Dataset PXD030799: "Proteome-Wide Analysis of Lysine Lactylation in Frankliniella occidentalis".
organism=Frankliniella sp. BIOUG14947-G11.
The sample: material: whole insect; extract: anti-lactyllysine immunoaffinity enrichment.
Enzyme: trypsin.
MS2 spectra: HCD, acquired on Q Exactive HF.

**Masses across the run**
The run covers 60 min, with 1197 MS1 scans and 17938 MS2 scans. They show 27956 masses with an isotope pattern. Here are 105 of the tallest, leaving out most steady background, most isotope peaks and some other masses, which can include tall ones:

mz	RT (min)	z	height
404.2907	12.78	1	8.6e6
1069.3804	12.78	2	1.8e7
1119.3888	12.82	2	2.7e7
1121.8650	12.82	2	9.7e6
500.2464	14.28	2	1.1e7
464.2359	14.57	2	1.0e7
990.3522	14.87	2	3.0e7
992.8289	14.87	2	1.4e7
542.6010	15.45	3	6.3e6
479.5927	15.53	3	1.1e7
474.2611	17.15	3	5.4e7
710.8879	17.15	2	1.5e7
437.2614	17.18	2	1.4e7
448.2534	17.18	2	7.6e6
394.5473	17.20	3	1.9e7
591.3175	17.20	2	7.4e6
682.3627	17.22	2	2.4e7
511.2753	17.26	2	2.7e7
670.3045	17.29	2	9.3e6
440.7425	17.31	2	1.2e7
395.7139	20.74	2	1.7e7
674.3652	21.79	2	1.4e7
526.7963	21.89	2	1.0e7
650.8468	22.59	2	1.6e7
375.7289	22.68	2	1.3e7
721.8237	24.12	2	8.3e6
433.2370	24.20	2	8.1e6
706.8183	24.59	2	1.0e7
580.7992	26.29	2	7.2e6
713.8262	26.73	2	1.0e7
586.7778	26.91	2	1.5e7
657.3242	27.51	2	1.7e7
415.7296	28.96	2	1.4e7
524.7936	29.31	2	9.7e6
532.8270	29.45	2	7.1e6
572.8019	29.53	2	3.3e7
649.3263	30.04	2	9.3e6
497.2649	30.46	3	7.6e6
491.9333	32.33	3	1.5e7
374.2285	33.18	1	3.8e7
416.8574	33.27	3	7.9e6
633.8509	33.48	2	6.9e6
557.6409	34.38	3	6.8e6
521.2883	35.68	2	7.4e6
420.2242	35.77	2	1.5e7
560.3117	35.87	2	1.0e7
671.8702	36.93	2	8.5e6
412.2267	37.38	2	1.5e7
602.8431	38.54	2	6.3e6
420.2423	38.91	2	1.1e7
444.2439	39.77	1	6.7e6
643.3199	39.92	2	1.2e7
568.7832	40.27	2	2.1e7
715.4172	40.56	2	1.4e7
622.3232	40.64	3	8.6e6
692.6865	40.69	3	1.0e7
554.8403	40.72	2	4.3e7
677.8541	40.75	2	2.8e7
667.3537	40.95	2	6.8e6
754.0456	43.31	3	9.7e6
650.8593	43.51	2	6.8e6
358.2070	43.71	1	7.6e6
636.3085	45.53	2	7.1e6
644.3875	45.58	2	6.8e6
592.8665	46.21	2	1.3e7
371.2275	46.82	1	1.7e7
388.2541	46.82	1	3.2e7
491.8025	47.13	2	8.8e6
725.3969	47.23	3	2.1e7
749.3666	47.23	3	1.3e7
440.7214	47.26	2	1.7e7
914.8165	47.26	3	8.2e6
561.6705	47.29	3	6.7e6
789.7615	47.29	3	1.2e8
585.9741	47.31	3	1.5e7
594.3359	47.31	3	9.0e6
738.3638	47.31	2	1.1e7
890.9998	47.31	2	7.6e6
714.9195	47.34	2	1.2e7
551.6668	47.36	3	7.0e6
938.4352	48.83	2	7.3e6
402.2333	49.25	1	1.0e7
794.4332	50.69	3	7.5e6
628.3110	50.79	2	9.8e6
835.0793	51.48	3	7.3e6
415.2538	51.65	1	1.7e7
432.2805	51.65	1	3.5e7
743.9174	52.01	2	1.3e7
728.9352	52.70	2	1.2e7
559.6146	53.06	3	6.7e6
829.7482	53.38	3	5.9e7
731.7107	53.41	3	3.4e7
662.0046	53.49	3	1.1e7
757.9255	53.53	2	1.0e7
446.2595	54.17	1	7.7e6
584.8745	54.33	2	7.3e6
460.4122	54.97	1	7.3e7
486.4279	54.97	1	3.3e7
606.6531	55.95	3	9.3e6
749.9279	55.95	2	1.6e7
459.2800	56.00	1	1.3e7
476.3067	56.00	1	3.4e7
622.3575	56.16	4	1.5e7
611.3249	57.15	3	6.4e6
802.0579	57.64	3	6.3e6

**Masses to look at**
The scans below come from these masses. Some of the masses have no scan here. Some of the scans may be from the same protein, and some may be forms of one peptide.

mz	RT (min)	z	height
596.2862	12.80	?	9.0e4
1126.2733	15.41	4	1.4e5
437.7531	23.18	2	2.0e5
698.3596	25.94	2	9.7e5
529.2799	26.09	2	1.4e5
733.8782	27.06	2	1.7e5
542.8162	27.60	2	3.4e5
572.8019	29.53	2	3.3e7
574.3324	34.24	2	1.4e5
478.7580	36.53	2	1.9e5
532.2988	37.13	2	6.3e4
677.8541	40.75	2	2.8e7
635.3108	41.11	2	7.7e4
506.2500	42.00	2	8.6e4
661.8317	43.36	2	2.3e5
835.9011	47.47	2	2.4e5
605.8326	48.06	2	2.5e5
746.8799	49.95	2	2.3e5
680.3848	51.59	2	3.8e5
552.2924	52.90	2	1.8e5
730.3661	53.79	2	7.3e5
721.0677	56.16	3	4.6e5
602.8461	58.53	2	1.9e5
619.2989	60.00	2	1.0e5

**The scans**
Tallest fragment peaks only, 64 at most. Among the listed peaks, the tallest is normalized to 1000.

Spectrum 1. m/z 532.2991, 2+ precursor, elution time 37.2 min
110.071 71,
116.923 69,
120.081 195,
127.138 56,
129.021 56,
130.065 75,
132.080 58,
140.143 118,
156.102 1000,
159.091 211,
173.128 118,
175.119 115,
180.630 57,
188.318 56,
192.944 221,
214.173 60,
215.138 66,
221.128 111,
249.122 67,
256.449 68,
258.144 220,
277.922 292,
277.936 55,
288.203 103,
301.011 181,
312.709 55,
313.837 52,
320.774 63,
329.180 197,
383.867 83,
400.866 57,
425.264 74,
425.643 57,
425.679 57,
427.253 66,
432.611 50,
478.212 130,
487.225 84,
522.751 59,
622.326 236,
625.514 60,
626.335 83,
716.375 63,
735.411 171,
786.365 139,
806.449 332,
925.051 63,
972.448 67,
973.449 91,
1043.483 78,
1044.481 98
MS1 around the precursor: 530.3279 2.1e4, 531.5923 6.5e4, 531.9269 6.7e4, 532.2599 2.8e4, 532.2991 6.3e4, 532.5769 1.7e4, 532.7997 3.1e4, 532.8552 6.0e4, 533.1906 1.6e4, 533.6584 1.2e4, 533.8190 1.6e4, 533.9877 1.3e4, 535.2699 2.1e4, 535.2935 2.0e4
Ions assigned: 175.119 is y1, 288.203 is y2, 735.411 is y6, 806.449 is y7, 258.144 is b2, 329.180 is b3, 173.128 is a1, 120.081 is Imm-F
Sequence: K[Lactyl]GAFSNVLR
Confidence in the match: probable
Alternative assignments: none

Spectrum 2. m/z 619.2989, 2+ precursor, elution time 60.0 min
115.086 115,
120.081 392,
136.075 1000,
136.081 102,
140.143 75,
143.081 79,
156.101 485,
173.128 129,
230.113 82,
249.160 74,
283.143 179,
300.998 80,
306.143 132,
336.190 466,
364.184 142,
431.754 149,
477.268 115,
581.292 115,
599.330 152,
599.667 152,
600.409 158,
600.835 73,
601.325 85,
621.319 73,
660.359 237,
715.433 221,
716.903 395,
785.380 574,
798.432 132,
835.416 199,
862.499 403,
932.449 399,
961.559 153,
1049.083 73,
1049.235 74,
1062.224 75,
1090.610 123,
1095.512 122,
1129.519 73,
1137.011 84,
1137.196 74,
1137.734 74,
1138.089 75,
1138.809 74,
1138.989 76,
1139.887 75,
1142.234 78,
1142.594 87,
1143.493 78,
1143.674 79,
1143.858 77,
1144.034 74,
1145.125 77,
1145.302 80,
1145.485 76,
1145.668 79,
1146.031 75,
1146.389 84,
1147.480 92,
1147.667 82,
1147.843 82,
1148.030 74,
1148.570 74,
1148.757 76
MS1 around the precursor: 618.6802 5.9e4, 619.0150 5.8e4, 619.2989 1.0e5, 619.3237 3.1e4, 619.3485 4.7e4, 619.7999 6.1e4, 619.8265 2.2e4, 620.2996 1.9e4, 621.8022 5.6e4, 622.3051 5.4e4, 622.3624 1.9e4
Ions assigned: 581.292 is y5, 785.380 is y7, 932.449 is y8, 1095.512 is y9, 143.081 is b2, 306.143 is b3, 115.086 is a2, 120.081 is Imm-F, 136.075 is Imm-Y
Sequence: AAYFGFFDTAK
Confidence in the match: uncertain
Alternative assignments: none

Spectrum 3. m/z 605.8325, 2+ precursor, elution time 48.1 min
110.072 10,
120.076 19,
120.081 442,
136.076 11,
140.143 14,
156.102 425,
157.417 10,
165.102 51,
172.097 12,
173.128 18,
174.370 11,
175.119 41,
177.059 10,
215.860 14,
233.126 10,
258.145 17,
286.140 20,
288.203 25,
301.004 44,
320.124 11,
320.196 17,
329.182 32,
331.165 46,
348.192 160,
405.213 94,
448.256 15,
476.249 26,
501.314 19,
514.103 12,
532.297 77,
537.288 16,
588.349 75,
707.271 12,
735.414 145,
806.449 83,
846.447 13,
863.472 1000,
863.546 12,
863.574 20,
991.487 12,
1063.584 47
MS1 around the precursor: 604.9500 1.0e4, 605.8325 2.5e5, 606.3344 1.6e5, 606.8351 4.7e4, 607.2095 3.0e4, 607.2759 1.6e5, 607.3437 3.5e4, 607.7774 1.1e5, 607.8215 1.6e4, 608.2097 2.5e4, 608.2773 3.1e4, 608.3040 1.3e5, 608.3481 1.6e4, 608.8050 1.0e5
Against scan 1, this peptide measures about 147.07 Da heavier. Recurring here: scan 1's y1, y2, y6 and y7. Moved by the same mass: that scan's b2 to 405.213 (b3 here), b3 to 476.249 (b4 here).
Ions assigned: 175.119 is y1, 288.203 is y2, 501.314 is y4, 588.349 is y5, 735.414 is y6, 806.449 is y7, 863.472 is y8, 1063.584 is y9, 532.297 is y9++, 348.192 is b2, 405.213 is b3, 476.249 is b4, 846.447 is y8-NH3, 331.165 is b2-NH3, 320.196 is a2, 448.256 is a4, 258.145 is internal K[Lactyl]G, 329.182 is internal K[Lactyl]GA, 120.081 is Imm-F
Sequence: FK[Lactyl]GAFSNVLR
Confidence in the match: probable
Alternative assignments: none

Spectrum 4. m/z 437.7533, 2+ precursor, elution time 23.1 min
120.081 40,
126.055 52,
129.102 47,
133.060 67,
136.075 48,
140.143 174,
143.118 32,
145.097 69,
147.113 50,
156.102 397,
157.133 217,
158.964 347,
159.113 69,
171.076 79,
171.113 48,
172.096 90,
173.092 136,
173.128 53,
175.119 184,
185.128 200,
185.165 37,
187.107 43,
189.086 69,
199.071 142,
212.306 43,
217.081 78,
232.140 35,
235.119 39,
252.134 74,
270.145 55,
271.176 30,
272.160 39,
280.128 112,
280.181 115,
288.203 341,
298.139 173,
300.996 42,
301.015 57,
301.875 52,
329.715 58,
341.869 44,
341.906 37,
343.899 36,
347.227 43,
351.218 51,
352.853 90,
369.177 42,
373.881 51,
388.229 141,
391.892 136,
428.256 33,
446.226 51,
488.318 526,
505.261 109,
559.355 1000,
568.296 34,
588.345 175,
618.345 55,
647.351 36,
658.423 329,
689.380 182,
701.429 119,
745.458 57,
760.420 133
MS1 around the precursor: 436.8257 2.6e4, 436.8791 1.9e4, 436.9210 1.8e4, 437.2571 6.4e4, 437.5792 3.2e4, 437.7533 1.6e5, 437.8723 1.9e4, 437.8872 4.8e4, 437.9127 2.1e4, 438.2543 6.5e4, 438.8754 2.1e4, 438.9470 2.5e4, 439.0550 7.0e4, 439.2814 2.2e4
Ions assigned: 175.119 is y1, 288.203 is y2, 488.318 is y3, 559.355 is y4, 280.181 is y4++, 658.423 is y5, 329.715 is y5++, 745.458 is y6, 217.081 is b2, 271.176 is y2-NH3, 199.071 is b2-H2O, 298.139 is b3-H2O, 369.177 is b4-H2O, 189.086 is a2, 143.118 is internal VA-CO, 159.113 is internal SV-CO, 171.113 is internal VA, 187.107 is internal SV, 272.160 is internal AK[Lactyl]
Sequence: ESVAK[Lactyl]LR
Confidence in the match: probable
Alternative assignments: none

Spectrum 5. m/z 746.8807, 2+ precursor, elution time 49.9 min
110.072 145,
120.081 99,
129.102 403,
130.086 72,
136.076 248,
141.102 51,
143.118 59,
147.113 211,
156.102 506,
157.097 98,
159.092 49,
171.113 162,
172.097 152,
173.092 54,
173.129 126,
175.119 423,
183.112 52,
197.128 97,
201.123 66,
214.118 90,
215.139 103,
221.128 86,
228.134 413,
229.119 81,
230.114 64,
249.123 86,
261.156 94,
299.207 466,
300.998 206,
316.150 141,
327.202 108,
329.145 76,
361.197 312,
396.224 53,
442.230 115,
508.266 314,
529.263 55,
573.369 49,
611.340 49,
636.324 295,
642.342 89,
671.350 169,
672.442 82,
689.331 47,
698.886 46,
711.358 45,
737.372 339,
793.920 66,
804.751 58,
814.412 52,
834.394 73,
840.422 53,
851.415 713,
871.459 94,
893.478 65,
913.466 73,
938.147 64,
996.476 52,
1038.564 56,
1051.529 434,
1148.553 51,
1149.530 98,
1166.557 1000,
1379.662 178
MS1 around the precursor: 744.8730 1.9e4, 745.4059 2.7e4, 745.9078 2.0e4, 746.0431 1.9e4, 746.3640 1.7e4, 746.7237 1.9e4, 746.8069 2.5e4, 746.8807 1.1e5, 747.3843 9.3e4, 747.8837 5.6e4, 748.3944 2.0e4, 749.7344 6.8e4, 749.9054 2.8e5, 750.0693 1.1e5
Ions assigned: 175.119 is y1, 361.197 is y2, 508.266 is y3, 636.324 is y4, 737.372 is y5, 851.415 is y6, 1051.529 is y7, 1166.557 is y8, 1379.662 is y11, 171.113 is b2, 228.134 is b3, 327.202 is b4, 442.230 is b5, 642.342 is b6, 834.394 is y6-NH3, 1148.553 is y8-H2O, 1149.530 is y8-NH3, 143.118 is a2, 299.207 is a4, 129.102 is internal GV-CO, 157.097 is internal GV, 214.118 is internal GGV, 230.114 is internal TQ, 316.150 is internal DK[Lactyl], 329.145 is internal GGVD, 529.263 is internal VDK[Lactyl]N, 120.081 is Imm-F, 159.092 is Imm-W
Sequence: LGGVDK[Lactyl]NTQFWR
Confidence in the match: probable
Alternative assignments: none

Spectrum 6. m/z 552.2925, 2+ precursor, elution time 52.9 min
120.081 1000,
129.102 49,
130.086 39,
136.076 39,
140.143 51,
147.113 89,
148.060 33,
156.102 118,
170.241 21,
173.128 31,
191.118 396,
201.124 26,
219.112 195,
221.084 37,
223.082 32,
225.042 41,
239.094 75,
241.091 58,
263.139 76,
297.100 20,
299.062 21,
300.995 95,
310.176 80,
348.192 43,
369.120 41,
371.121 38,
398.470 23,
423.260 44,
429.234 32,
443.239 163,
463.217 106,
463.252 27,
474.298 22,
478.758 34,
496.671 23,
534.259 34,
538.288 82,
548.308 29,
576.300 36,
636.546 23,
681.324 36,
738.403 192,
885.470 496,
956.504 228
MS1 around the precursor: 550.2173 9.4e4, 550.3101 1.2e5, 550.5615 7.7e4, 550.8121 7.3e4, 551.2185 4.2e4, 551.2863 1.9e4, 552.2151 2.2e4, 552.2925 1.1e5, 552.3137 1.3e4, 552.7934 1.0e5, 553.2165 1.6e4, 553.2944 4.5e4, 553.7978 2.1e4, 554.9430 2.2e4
Ions assigned: 147.113 is y1, 310.176 is y2, 423.260 is y3, 538.288 is y4, 738.403 is y5, 885.470 is y6, 443.239 is y6++, 956.504 is y7, 478.758 is y7++, 219.112 is b2, 681.324 is b5, 129.102 is y1-H2O, 130.086 is y1-NH3, 191.118 is a2, 348.192 is internal FK[Lactyl], 429.234 is internal K[Lactyl]DI, 463.217 is internal FK[Lactyl]D, 534.259 is internal AFK[Lactyl]D, 576.300 is internal FK[Lactyl]DI, 120.081 is Imm-F, 136.076 is Imm-Y
Sequence: FAFK[Lactyl]DIYK
Confidence in the match: probable
Alternative assignments: none

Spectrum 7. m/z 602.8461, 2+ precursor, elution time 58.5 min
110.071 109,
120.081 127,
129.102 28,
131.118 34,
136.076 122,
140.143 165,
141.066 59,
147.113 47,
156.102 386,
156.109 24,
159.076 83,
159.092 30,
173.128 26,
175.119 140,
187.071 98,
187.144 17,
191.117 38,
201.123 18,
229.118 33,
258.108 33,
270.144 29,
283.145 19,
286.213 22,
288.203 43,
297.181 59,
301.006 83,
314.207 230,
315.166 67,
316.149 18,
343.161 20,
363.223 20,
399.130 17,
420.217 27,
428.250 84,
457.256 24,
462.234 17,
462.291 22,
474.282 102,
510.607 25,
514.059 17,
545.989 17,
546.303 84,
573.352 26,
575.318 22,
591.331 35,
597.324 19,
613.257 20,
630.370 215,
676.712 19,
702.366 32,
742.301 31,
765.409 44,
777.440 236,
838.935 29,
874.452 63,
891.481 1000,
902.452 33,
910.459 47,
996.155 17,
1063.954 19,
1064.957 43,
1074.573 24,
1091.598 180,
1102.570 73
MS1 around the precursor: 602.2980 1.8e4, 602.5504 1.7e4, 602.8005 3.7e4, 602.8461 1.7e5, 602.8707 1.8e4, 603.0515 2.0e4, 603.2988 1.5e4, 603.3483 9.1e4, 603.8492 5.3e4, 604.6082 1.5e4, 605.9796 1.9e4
Ions assigned: 175.119 is y1, 288.203 is y2, 474.282 is y3, 573.352 is y4, 630.370 is y5, 777.440 is y6, 891.481 is y7, 1091.598 is y8, 546.303 is y8++, 314.207 is b2, 428.250 is b3, 575.318 is b4, 457.256 is y3-NH3, 874.452 is y7-NH3, 1074.573 is y8-NH3, 297.181 is b2-NH3, 286.213 is a2, 315.166 is internal K[Lactyl]N, 462.234 is internal K[Lactyl]NF, 120.081 is Imm-F, 159.092 is Imm-W
Sequence: IK[Lactyl]NFGVWLR
Confidence in the match: probable
Alternative assignments: none

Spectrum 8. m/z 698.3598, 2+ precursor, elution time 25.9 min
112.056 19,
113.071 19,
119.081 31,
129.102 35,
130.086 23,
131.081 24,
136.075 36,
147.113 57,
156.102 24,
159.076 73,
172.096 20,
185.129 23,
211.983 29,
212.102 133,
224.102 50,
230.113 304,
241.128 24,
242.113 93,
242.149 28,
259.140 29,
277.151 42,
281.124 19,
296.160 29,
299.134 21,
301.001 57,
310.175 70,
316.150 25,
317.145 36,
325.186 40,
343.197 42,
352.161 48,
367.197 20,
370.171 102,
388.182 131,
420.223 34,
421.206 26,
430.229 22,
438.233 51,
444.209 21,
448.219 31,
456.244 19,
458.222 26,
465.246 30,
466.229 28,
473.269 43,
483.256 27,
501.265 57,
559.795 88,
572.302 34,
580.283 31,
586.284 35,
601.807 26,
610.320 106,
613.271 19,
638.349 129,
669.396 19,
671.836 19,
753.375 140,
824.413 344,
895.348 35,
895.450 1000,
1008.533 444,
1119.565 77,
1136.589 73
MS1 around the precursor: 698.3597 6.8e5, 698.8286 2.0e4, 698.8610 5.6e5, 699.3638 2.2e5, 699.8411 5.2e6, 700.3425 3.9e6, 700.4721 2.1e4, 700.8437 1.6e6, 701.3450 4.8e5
Ions assigned: 147.113 is y1, 310.175 is y2, 438.233 is y3, 638.349 is y4, 753.375 is y5, 824.413 is y6, 895.450 is y7, 1008.533 is y8, 1136.589 is y9, 159.076 is b2, 388.182 is b4, 501.265 is b5, 572.302 is b6, 129.102 is y1-H2O, 130.086 is y1-NH3, 420.223 is y3-H2O, 421.206 is y3-NH3, 1119.565 is y9-NH3, 559.795 is y9-H2O++, 610.320 is y10-H2O++, 242.113 is b3-H2O, 370.171 is b4-H2O, 483.256 is b5-H2O, 131.081 is a2, 473.269 is a5, 185.129 is internal IA, 212.102 is internal TQ-H2O, 230.113 is internal TQ, 242.149 is internal QI, 299.134 is internal STQ-H2O, 316.150 is internal DK[Lactyl], 317.145 is internal STQ, 325.186 is internal TQI-H2O, 343.197 is internal TQI, 430.229 is internal STQI, 444.209 is internal DK[Lactyl]Q, 458.222 is internal AADK[Lactyl], 136.075 is Imm-Y
Sequence: ASTQIAADK[Lactyl]QYK
Confidence in the match: probable
Alternative assignments: none

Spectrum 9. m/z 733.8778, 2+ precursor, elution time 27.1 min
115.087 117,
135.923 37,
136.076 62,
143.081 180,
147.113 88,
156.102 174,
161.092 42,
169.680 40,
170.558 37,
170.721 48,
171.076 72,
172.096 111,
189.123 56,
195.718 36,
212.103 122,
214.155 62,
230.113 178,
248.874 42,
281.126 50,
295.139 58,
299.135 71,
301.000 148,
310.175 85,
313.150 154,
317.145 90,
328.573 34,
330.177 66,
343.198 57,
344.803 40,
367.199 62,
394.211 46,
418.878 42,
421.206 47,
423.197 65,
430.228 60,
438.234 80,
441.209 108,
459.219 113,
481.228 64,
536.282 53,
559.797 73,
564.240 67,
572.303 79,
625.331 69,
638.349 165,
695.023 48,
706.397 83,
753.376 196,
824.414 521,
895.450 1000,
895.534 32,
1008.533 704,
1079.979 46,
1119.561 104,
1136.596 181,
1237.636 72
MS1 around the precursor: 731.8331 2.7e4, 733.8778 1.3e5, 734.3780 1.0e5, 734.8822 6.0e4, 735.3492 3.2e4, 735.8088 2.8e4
Relative to scan 8, this peptide measures about 71.04 Da heavier. Shared peaks include that scan's y2, y3, y4, y5, y6, y7, y8 and y9. Moved by the same mass: scan 8's b2 to 230.113 (b3 here), b4 to 459.219 (b5 here), b5 to 572.303 (b6 here).
Ions assigned: 147.113 is y1, 310.175 is y2, 438.234 is y3, 638.349 is y4, 753.376 is y5, 824.414 is y6, 895.450 is y7, 1008.533 is y8, 1136.596 is y9, 1237.636 is y10, 143.081 is b2, 230.113 is b3, 459.219 is b5, 572.303 is b6, 421.206 is y3-NH3, 1119.561 is y9-NH3, 559.797 is y9-H2O++, 212.103 is b3-H2O, 313.150 is b4-H2O, 441.209 is b5-H2O, 625.331 is b7-H2O, 115.087 is a2, 299.135 is internal STQ-H2O, 317.145 is internal STQ, 343.198 is internal TQI, 430.228 is internal STQI, 136.076 is Imm-Y
Sequence: AASTQIAADK[Lactyl]QYK
Confidence in the match: probable
Alternative assignments: none

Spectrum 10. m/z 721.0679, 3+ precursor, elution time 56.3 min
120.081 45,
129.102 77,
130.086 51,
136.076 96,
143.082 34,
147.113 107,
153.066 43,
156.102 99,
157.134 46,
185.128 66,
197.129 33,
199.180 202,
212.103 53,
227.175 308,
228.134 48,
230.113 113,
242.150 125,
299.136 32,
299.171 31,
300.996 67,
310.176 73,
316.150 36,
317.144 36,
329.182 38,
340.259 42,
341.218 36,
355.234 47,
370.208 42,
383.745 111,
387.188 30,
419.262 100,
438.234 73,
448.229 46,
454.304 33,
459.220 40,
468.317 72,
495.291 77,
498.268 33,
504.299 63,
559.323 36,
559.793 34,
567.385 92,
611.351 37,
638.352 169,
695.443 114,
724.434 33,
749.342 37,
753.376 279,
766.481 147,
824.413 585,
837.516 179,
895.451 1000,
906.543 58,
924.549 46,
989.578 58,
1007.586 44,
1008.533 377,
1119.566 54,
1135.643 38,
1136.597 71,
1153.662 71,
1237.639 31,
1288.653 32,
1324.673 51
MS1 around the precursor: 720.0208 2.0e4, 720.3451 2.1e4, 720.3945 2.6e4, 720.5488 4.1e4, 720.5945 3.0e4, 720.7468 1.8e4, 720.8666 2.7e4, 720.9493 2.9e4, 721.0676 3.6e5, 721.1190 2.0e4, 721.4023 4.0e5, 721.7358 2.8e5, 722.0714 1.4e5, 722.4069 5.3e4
Relative to scan 9, the neutral mass is about 694.44 Da heavier. Recurring here: that scan's y3, y4, y5, y6, y7, y8, y9 and y10. Moved by the same mass: scan 9's b2 to 837.516 (b8 here), b3 to 924.549 (b9 here), b5 to 1153.662 (b11 here).
Ions assigned: 147.113 is y1, 310.176 is y2, 438.234 is y3, 638.352 is y4, 753.376 is y5, 824.413 is y6, 895.451 is y7, 448.229 is y7++, 1008.533 is y8, 1136.597 is y9, 1237.639 is y10, 1324.673 is y11, 227.175 is b2, 340.259 is b3, 468.317 is b4, 567.385 is b5, 695.443 is b6, 766.481 is b7, 837.516 is b8, 924.549 is b9, 1153.662 is b11, 129.102 is y1-H2O, 130.086 is y1-NH3, 1119.566 is y9-NH3, 559.793 is y9-H2O++, 906.543 is b9-H2O, 1007.586 is b10-H2O, 1135.643 is b11-H2O, 199.180 is a2, 143.082 is internal AA, 157.134 is internal IA-CO, 185.128 is internal IA, 212.103 is internal TQ-H2O, 228.134 is internal QV, 230.113 is internal TQ, 242.150 is internal LQ, 299.136 is internal STQ-H2O, 299.171 is internal VQA, 316.150 is internal DK[Lactyl], 317.144 is internal STQ, 329.182 is internal K[Lactyl]Q, 341.218 is internal LQV, 355.234 is internal LLQ, 370.208 is internal VQAA, 387.188 is internal ADK[Lactyl], 454.304 is internal LLQV, 136.076 is Imm-Y
Sequence: LLLQVQAASTQIAADK[Lactyl]QYK
Confidence in the match: probable
Alternative assignments: none

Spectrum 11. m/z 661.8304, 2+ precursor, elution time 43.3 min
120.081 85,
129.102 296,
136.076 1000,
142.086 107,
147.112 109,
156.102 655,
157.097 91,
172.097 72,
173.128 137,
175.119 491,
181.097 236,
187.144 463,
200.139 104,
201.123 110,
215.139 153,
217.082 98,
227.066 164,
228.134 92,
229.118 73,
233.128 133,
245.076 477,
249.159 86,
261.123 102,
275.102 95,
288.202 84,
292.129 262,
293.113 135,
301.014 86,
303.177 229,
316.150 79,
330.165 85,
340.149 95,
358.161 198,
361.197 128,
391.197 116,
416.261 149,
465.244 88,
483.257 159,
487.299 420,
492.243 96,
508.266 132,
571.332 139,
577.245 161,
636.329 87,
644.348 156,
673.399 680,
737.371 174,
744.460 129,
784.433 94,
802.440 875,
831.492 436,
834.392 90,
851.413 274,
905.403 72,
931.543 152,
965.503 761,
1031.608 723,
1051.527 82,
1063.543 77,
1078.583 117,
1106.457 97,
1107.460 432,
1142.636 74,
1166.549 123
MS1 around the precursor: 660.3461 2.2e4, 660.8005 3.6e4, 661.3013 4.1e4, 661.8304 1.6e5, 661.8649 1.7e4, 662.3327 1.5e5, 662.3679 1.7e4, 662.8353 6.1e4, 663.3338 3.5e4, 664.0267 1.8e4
Ions assigned: 175.119 is y1, 361.197 is y2, 508.266 is y3, 636.329 is y4, 737.371 is y5, 851.413 is y6, 1051.527 is y7, 1166.549 is y8, 157.097 is b2, 834.392 is y6-NH3, 129.102 is a2, 120.081 is Imm-F
Sequence: GVDK[Lactyl]NTQFWR
Confidence in the match: uncertain
Alternative assignments: none

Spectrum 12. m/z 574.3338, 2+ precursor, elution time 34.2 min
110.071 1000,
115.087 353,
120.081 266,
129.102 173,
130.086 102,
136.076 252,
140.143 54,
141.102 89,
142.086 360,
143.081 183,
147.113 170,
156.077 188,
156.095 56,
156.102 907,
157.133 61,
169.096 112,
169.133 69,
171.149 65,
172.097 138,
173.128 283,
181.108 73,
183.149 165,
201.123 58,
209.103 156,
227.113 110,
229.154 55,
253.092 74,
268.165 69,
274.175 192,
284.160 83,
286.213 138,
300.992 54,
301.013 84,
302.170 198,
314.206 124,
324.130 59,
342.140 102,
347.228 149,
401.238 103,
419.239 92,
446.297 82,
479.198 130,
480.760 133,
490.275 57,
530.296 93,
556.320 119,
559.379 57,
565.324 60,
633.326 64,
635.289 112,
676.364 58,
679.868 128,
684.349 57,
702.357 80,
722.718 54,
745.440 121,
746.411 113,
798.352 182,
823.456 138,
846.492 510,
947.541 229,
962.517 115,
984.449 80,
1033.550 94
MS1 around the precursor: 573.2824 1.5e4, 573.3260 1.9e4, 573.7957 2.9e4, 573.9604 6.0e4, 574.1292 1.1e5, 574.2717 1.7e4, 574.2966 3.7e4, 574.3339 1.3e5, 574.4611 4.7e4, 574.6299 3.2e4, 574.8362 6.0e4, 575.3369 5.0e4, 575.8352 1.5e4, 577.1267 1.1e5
Ions assigned: 147.113 is y1, 347.228 is y3, 446.297 is y4, 559.379 is y5, 745.440 is y7, 846.492 is y8, 947.541 is y9, 302.170 is b2, 129.102 is y1-H2O, 130.086 is y1-NH3, 284.160 is b2-H2O, 684.349 is b6-H2O, 173.128 is a1, 274.175 is a2, 565.324 is p-H2O++
Sequence: K[Lactyl]TTGEIVSIK
Confidence in the match: probable
Alternative assignments: none

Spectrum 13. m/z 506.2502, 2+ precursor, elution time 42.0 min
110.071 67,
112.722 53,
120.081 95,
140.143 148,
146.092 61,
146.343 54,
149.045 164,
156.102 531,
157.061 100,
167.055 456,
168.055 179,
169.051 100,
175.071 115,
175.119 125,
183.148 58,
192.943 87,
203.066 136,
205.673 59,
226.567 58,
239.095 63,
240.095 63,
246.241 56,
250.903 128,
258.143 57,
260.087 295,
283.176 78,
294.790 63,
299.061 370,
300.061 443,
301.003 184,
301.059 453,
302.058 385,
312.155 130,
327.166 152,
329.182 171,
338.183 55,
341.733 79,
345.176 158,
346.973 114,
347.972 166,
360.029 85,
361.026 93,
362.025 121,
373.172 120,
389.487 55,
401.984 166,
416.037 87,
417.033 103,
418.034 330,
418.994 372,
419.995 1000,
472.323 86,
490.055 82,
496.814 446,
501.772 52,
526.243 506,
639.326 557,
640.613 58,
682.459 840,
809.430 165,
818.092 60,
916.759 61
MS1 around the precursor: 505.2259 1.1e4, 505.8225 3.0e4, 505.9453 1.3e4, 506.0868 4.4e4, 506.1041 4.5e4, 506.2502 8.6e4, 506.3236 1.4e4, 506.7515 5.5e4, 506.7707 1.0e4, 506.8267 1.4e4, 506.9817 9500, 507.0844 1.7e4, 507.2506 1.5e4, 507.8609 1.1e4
Ions assigned: 175.119 is y1, 338.183 is y2, 526.243 is y4, 639.326 is y5, 809.430 is y7, 203.066 is b2, 260.087 is b3, 373.172 is b4, 175.071 is a2, 345.176 is a4
Sequence: SDGLIGMYR
Confidence in the match: secure
Alternative assignments: none

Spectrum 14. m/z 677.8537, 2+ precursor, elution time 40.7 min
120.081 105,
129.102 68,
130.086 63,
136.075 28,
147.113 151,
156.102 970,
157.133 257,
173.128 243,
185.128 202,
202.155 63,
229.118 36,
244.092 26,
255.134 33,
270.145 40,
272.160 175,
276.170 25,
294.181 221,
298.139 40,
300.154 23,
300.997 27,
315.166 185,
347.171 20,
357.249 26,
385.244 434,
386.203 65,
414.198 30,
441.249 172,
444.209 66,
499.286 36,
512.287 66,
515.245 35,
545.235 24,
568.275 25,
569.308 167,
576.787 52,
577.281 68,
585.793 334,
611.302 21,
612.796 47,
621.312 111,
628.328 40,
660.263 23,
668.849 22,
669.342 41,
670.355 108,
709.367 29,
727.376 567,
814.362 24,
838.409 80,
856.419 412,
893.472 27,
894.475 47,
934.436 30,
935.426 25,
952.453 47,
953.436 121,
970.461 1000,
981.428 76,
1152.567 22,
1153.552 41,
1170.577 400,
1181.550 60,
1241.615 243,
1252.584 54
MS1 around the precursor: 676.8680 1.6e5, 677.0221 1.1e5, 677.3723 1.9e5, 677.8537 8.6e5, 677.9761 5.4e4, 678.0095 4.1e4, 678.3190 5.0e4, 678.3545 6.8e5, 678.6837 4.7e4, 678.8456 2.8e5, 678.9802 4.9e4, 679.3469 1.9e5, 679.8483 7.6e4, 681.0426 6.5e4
Ions assigned: 147.113 is y1, 294.181 is y2, 441.249 is y3, 512.287 is y4, 569.308 is y5, 670.355 is y6, 727.376 is y7, 856.419 is y8, 970.461 is y9, 1170.577 is y10, 585.793 is y10++, 1241.615 is y11, 621.312 is y11++, 185.128 is b2, 385.244 is b3, 499.286 is b4, 628.328 is b5, 129.102 is y1-H2O, 130.086 is y1-NH3, 276.170 is y2-H2O, 709.367 is y7-H2O, 838.409 is y8-H2O, 952.453 is y9-H2O, 953.436 is y9-NH3, 1152.567 is y10-H2O, 1153.552 is y10-NH3, 576.787 is y10-H2O++, 577.281 is y10-NH3++, 612.796 is y11-NH3++, 611.302 is b5-NH3, 157.133 is a2, 357.249 is a3, 668.849 is p-H2O++, 669.342 is p-NH3++, 244.092 is internal NE, 272.160 is internal AK[Lactyl], 315.166 is internal K[Lactyl]N, 386.203 is internal AK[Lactyl]N, 444.209 is internal K[Lactyl]NE, 515.245 is internal AK[Lactyl]NE, 120.081 is Imm-F
Sequence: IAK[Lactyl]NEGTGAFFK
Confidence in the match: probable
Alternative assignments: none

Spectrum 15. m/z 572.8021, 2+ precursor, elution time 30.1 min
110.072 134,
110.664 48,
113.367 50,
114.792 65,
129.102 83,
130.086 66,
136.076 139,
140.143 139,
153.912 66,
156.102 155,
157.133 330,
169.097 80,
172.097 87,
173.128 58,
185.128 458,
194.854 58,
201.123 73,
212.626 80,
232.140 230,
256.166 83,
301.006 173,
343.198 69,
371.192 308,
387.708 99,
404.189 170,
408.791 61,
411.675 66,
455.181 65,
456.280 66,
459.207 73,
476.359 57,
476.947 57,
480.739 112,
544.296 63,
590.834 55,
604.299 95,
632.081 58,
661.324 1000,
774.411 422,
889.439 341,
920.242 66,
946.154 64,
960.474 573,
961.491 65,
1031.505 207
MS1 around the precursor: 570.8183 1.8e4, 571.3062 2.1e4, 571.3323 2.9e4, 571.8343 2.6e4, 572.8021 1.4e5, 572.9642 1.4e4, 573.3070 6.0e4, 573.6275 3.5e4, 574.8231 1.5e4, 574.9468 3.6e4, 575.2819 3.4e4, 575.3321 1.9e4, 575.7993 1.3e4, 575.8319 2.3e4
Ions assigned: 232.140 is y2, 404.189 is y4, 604.299 is y5, 661.324 is y6, 774.411 is y7, 387.708 is y7++, 889.439 is y8, 960.474 is y9, 480.739 is y9++, 1031.505 is y10, 185.128 is b2, 256.166 is b3, 371.192 is b4, 157.133 is a2, 343.198 is a4
Sequence: LAADIGK[Lactyl]GDGR
Confidence in the match: probable
Alternative assignments: none

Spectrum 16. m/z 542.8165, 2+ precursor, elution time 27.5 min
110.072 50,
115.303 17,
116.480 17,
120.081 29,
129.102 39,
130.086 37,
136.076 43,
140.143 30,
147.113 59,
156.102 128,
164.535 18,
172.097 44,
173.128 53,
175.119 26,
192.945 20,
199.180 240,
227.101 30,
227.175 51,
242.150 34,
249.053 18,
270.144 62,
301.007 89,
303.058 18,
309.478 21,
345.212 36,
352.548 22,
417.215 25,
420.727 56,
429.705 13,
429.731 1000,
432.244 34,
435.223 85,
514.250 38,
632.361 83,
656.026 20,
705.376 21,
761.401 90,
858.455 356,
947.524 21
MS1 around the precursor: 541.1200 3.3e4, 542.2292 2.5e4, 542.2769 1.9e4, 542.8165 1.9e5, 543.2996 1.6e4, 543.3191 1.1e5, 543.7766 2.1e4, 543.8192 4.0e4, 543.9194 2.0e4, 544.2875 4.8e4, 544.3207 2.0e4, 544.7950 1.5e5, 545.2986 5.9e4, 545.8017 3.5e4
Ions assigned: 147.113 is y1, 345.212 is y3, 432.244 is y4, 632.361 is y5, 761.401 is y6, 858.455 is y7, 429.731 is y7++, 227.175 is b2, 129.102 is y1-H2O, 130.086 is y1-NH3, 420.727 is y7-H2O++, 199.180 is a2, 227.101 is internal PE, 514.250 is internal PEK[Lactyl]S
Sequence: LIPEK[Lactyl]SPTK
Confidence in the match: probable
Alternative assignments: none

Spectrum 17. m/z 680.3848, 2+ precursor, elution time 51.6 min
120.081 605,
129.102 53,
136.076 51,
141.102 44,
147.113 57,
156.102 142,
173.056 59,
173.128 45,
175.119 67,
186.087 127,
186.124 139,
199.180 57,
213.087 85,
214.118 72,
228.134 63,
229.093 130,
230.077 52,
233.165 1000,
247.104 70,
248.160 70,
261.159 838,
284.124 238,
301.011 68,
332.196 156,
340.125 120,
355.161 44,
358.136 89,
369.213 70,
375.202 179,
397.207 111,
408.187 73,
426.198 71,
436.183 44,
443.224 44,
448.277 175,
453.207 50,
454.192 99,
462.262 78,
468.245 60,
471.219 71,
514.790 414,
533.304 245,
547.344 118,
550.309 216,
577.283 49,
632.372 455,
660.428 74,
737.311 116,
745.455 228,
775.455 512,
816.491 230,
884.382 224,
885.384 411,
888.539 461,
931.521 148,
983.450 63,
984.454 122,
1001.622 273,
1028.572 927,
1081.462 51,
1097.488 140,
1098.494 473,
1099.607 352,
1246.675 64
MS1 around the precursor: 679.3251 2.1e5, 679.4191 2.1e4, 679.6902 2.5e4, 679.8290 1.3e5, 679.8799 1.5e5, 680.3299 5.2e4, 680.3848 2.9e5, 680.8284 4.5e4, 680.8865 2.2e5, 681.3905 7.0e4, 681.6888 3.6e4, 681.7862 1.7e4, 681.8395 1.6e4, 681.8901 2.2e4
Ions assigned: 175.119 is y1, 462.262 is y3, 533.304 is y4, 632.372 is y5, 745.455 is y6, 816.491 is y7, 931.521 is y8, 1028.572 is y9, 514.790 is y9++, 1099.607 is y10, 550.309 is y10++, 1246.675 is y11, 261.159 is b2, 332.196 is b3, 233.165 is a2, 213.087 is internal PD, 284.124 is internal APD, 355.161 is internal APDA, 397.207 is internal PDAI, 120.081 is Imm-F
Sequence: IFAPDAIVAK[Lactyl]SR
Confidence in the match: probable
Alternative assignments: none

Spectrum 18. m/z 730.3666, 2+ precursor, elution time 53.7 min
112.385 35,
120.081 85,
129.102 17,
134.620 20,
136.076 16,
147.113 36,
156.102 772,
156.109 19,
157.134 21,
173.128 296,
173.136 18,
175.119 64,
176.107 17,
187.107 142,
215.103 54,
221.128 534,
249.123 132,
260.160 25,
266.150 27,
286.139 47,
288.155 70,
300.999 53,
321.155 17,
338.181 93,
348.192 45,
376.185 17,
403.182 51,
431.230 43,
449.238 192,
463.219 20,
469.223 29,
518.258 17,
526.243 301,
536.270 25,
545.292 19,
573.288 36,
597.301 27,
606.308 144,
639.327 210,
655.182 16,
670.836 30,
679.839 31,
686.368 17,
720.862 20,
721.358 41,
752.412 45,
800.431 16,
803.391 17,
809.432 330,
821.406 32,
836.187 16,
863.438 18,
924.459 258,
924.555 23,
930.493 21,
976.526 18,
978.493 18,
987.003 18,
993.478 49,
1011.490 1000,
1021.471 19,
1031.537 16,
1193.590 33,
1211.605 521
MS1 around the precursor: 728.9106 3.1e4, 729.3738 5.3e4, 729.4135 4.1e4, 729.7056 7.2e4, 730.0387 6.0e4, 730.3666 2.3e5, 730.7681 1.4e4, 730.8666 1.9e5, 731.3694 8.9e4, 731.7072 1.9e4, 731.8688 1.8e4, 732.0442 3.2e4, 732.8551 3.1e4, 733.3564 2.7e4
Against scan 13, this peptide measures about 448.23 Da heavier. Recurring here: that scan's y1, y2, y4, y5 and y7. Moved by the same mass: scan 13's b4 to 821.406 (b7 here).
Ions assigned: 175.119 is y1, 338.181 is y2, 469.223 is y3, 526.243 is y4, 639.327 is y5, 752.412 is y6, 809.432 is y7, 924.459 is y8, 1011.490 is y9, 1211.605 is y10, 606.308 is y10++, 679.839 is y11++, 249.123 is b2, 449.238 is b3, 536.270 is b4, 821.406 is b7, 321.155 is y2-NH3, 993.478 is y9-H2O, 1193.590 is y10-H2O, 597.301 is y10-H2O++, 670.836 is y11-H2O++, 431.230 is b3-H2O, 518.258 is b4-H2O, 803.391 is b7-H2O, 221.128 is a2, 721.358 is p-H2O++, 260.160 is internal K[Lactyl]S-CO, 286.139 is internal DGL, 288.155 is internal K[Lactyl]S, 348.192 is internal FK[Lactyl], 403.182 is internal K[Lactyl]SD, 120.081 is Imm-F, 136.076 is Imm-Y
Sequence: TFK[Lactyl]SDGLIGMYR
Confidence in the match: probable
Alternative assignments: none

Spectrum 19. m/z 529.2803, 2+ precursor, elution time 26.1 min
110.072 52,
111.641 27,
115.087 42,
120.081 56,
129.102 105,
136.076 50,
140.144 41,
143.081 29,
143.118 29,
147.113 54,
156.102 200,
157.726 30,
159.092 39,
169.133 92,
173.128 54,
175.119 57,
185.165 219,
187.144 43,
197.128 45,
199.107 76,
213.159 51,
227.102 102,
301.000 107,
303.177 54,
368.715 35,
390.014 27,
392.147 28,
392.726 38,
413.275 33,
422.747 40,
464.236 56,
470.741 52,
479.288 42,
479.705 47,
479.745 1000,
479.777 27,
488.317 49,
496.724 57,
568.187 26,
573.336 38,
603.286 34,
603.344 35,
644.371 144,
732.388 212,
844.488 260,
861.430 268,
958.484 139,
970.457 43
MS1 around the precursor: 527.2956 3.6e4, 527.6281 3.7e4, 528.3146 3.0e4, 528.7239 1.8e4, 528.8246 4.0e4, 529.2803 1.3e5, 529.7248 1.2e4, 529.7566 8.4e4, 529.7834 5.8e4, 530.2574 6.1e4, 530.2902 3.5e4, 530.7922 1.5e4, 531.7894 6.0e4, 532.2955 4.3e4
Ions assigned: 175.119 is y1, 488.317 is y3, 603.344 is y4, 732.388 is y5, 861.430 is y6, 958.484 is y7, 479.745 is y7++, 197.128 is b2, 470.741 is y7-H2O++, 169.133 is a2, 199.107 is internal PE-CO, 227.102 is internal PE
Sequence: VPEEDLK[Lactyl]R
Confidence in the match: probable
Alternative assignments: none

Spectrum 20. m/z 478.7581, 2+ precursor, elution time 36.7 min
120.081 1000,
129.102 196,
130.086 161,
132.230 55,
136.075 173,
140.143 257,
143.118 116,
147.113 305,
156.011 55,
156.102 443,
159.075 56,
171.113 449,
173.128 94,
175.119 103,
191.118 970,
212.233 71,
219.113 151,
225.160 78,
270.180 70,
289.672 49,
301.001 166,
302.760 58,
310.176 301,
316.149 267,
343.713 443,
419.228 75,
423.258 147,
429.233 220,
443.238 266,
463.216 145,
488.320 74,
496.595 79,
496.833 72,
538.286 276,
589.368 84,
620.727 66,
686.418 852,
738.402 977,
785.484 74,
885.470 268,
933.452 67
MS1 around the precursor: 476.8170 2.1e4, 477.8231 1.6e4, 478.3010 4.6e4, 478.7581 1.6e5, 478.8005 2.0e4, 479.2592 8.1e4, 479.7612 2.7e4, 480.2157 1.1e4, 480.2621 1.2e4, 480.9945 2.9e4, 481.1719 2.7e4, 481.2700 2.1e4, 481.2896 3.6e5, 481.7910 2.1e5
Relative to scan 6, this peptide measures about 147.07 Da lighter. Shared peaks include scan 6's y1, y2, y3, y4, y5, y6 and y6++.
Ions assigned: 147.113 is y1, 310.176 is y2, 423.258 is y3, 538.286 is y4, 738.402 is y5, 885.470 is y6, 443.238 is y6++, 219.113 is b2, 419.228 is b3, 129.102 is y1-H2O, 130.086 is y1-NH3, 191.118 is a2, 316.149 is internal K[Lactyl]D, 429.233 is internal K[Lactyl]DI, 463.216 is internal FK[Lactyl]D, 120.081 is Imm-F, 136.075 is Imm-Y
Sequence: AFK[Lactyl]DIYK
Confidence in the match: probable
Alternative assignments: none

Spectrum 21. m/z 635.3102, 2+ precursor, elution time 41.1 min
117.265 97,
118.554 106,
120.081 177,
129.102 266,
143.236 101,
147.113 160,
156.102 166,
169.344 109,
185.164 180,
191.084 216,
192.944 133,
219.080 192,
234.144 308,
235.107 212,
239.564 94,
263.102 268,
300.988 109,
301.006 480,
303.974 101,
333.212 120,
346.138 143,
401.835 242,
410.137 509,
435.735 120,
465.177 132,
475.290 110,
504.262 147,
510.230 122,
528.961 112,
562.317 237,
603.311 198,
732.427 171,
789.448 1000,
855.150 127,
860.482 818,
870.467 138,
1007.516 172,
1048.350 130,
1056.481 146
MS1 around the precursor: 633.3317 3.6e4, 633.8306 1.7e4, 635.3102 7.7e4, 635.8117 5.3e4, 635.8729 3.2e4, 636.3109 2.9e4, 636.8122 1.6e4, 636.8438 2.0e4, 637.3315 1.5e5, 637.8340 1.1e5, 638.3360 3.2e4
Ions assigned: 147.113 is y1, 234.144 is y2, 333.212 is y3, 475.290 is y5, 562.317 is y6, 732.427 is y8, 789.448 is y9, 860.482 is y10, 1007.516 is y11, 504.262 is y11++, 263.102 is b2, 410.137 is b3, 129.102 is y1-H2O, 346.138 is b3-CH4SO, 235.107 is a2, 603.311 is p-CH4SO++, 191.084 is internal M[Oxidation]A-CO, 219.080 is internal M[Oxidation]A, 120.081 is Imm-F
Sequence: DFM[Oxidation]AGGISAAVSK
Confidence in the match: secure
Alternative assignments: none

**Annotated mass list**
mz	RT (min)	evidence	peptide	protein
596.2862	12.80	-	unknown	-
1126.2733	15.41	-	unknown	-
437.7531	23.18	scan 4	ESVAK[Lactyl]LR	Retinaldehyde-binding protein 1 (A0A6J1SL96)
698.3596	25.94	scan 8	ASTQIAADK[Lactyl]QYK	ADP/ATP translocase (A0A6J1S5C5)
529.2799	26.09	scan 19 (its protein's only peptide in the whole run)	VPEEDLK[Lactyl]R	T-complex protein 1 subunit eta (A0A6J1SUG6) (rests on one peptide)
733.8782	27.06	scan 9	AASTQIAADK[Lactyl]QYK	ADP/ATP translocase (A0A6J1S5C5)
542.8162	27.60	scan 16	LIPEK[Lactyl]SPTK	60S ribosomal protein L18a (A0A6J1TS31)
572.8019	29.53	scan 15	LAADIGK[Lactyl]GDGR	ADP/ATP translocase (A0A6J1S5C5)
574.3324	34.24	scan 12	K[Lactyl]TTGEIVSIK	60S ribosomal protein L18a (A0A6J1TS31)
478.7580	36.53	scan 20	AFK[Lactyl]DIYK	ADP/ATP translocase (A0A6J1S5C5)
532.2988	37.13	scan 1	K[Lactyl]GAFSNVLR	ADP/ATP translocase (A0A6J1S5C5)
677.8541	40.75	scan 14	IAK[Lactyl]NEGTGAFFK	ADP/ATP translocase (A0A6J1S5C5)
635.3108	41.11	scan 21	DFM[Oxidation]AGGISAAVSK	ADP/ATP translocase (A0A6J1S5C5)
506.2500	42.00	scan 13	SDGLIGMYR	ADP/ATP translocase (A0A6J1S5C5)
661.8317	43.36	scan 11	GVDK[Lactyl]NTQFWR (only a guess)	ADP/ATP translocase (A0A6J1S5C5), if the peptide is right
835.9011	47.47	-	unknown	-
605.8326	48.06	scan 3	FK[Lactyl]GAFSNVLR	ADP/ATP translocase (A0A6J1S5C5)
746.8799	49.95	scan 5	LGGVDK[Lactyl]NTQFWR	ADP/ATP translocase (A0A6J1S5C5)
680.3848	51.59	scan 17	IFAPDAIVAK[Lactyl]SR	60S ribosomal protein L18a (A0A6J1TS31)
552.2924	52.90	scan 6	FAFK[Lactyl]DIYK	ADP/ATP translocase (A0A6J1S5C5)
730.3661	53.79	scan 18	TFK[Lactyl]SDGLIGMYR	ADP/ATP translocase (A0A6J1S5C5)
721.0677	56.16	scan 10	LLLQVQAASTQIAADK[Lactyl]QYK	ADP/ATP translocase (A0A6J1S5C5)
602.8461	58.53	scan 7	IK[Lactyl]NFGVWLR	60S ribosomal protein L18a (A0A6J1TS31)
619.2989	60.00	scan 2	AAYFGFFDTAK (uncertain)	ADP/ATP translocase (A0A6J1S5C5), if the peptide is right

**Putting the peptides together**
- Scans 1, 3, 5, 6, 8, 9, 10, 13, 14, 15, 18, 20 and 21: 13 peptides of ADP/ATP translocase (LOC113203461, A0A6J1S5C5, Frankliniella occidentalis). These scans cover residues 12-24, 35-53, 90-97, 101-112, 142-152, 164-175 and 261-280 of its 298 residues. Scans 2 and 11 may belong here too.
- Scans 7, 12, 16 and 17: 4 peptides of 60S ribosomal protein L18a (LOC113218254, A0A6J1TS31, Frankliniella occidentalis). These scans cover residues 31-42 and 55-82 of its 176 residues.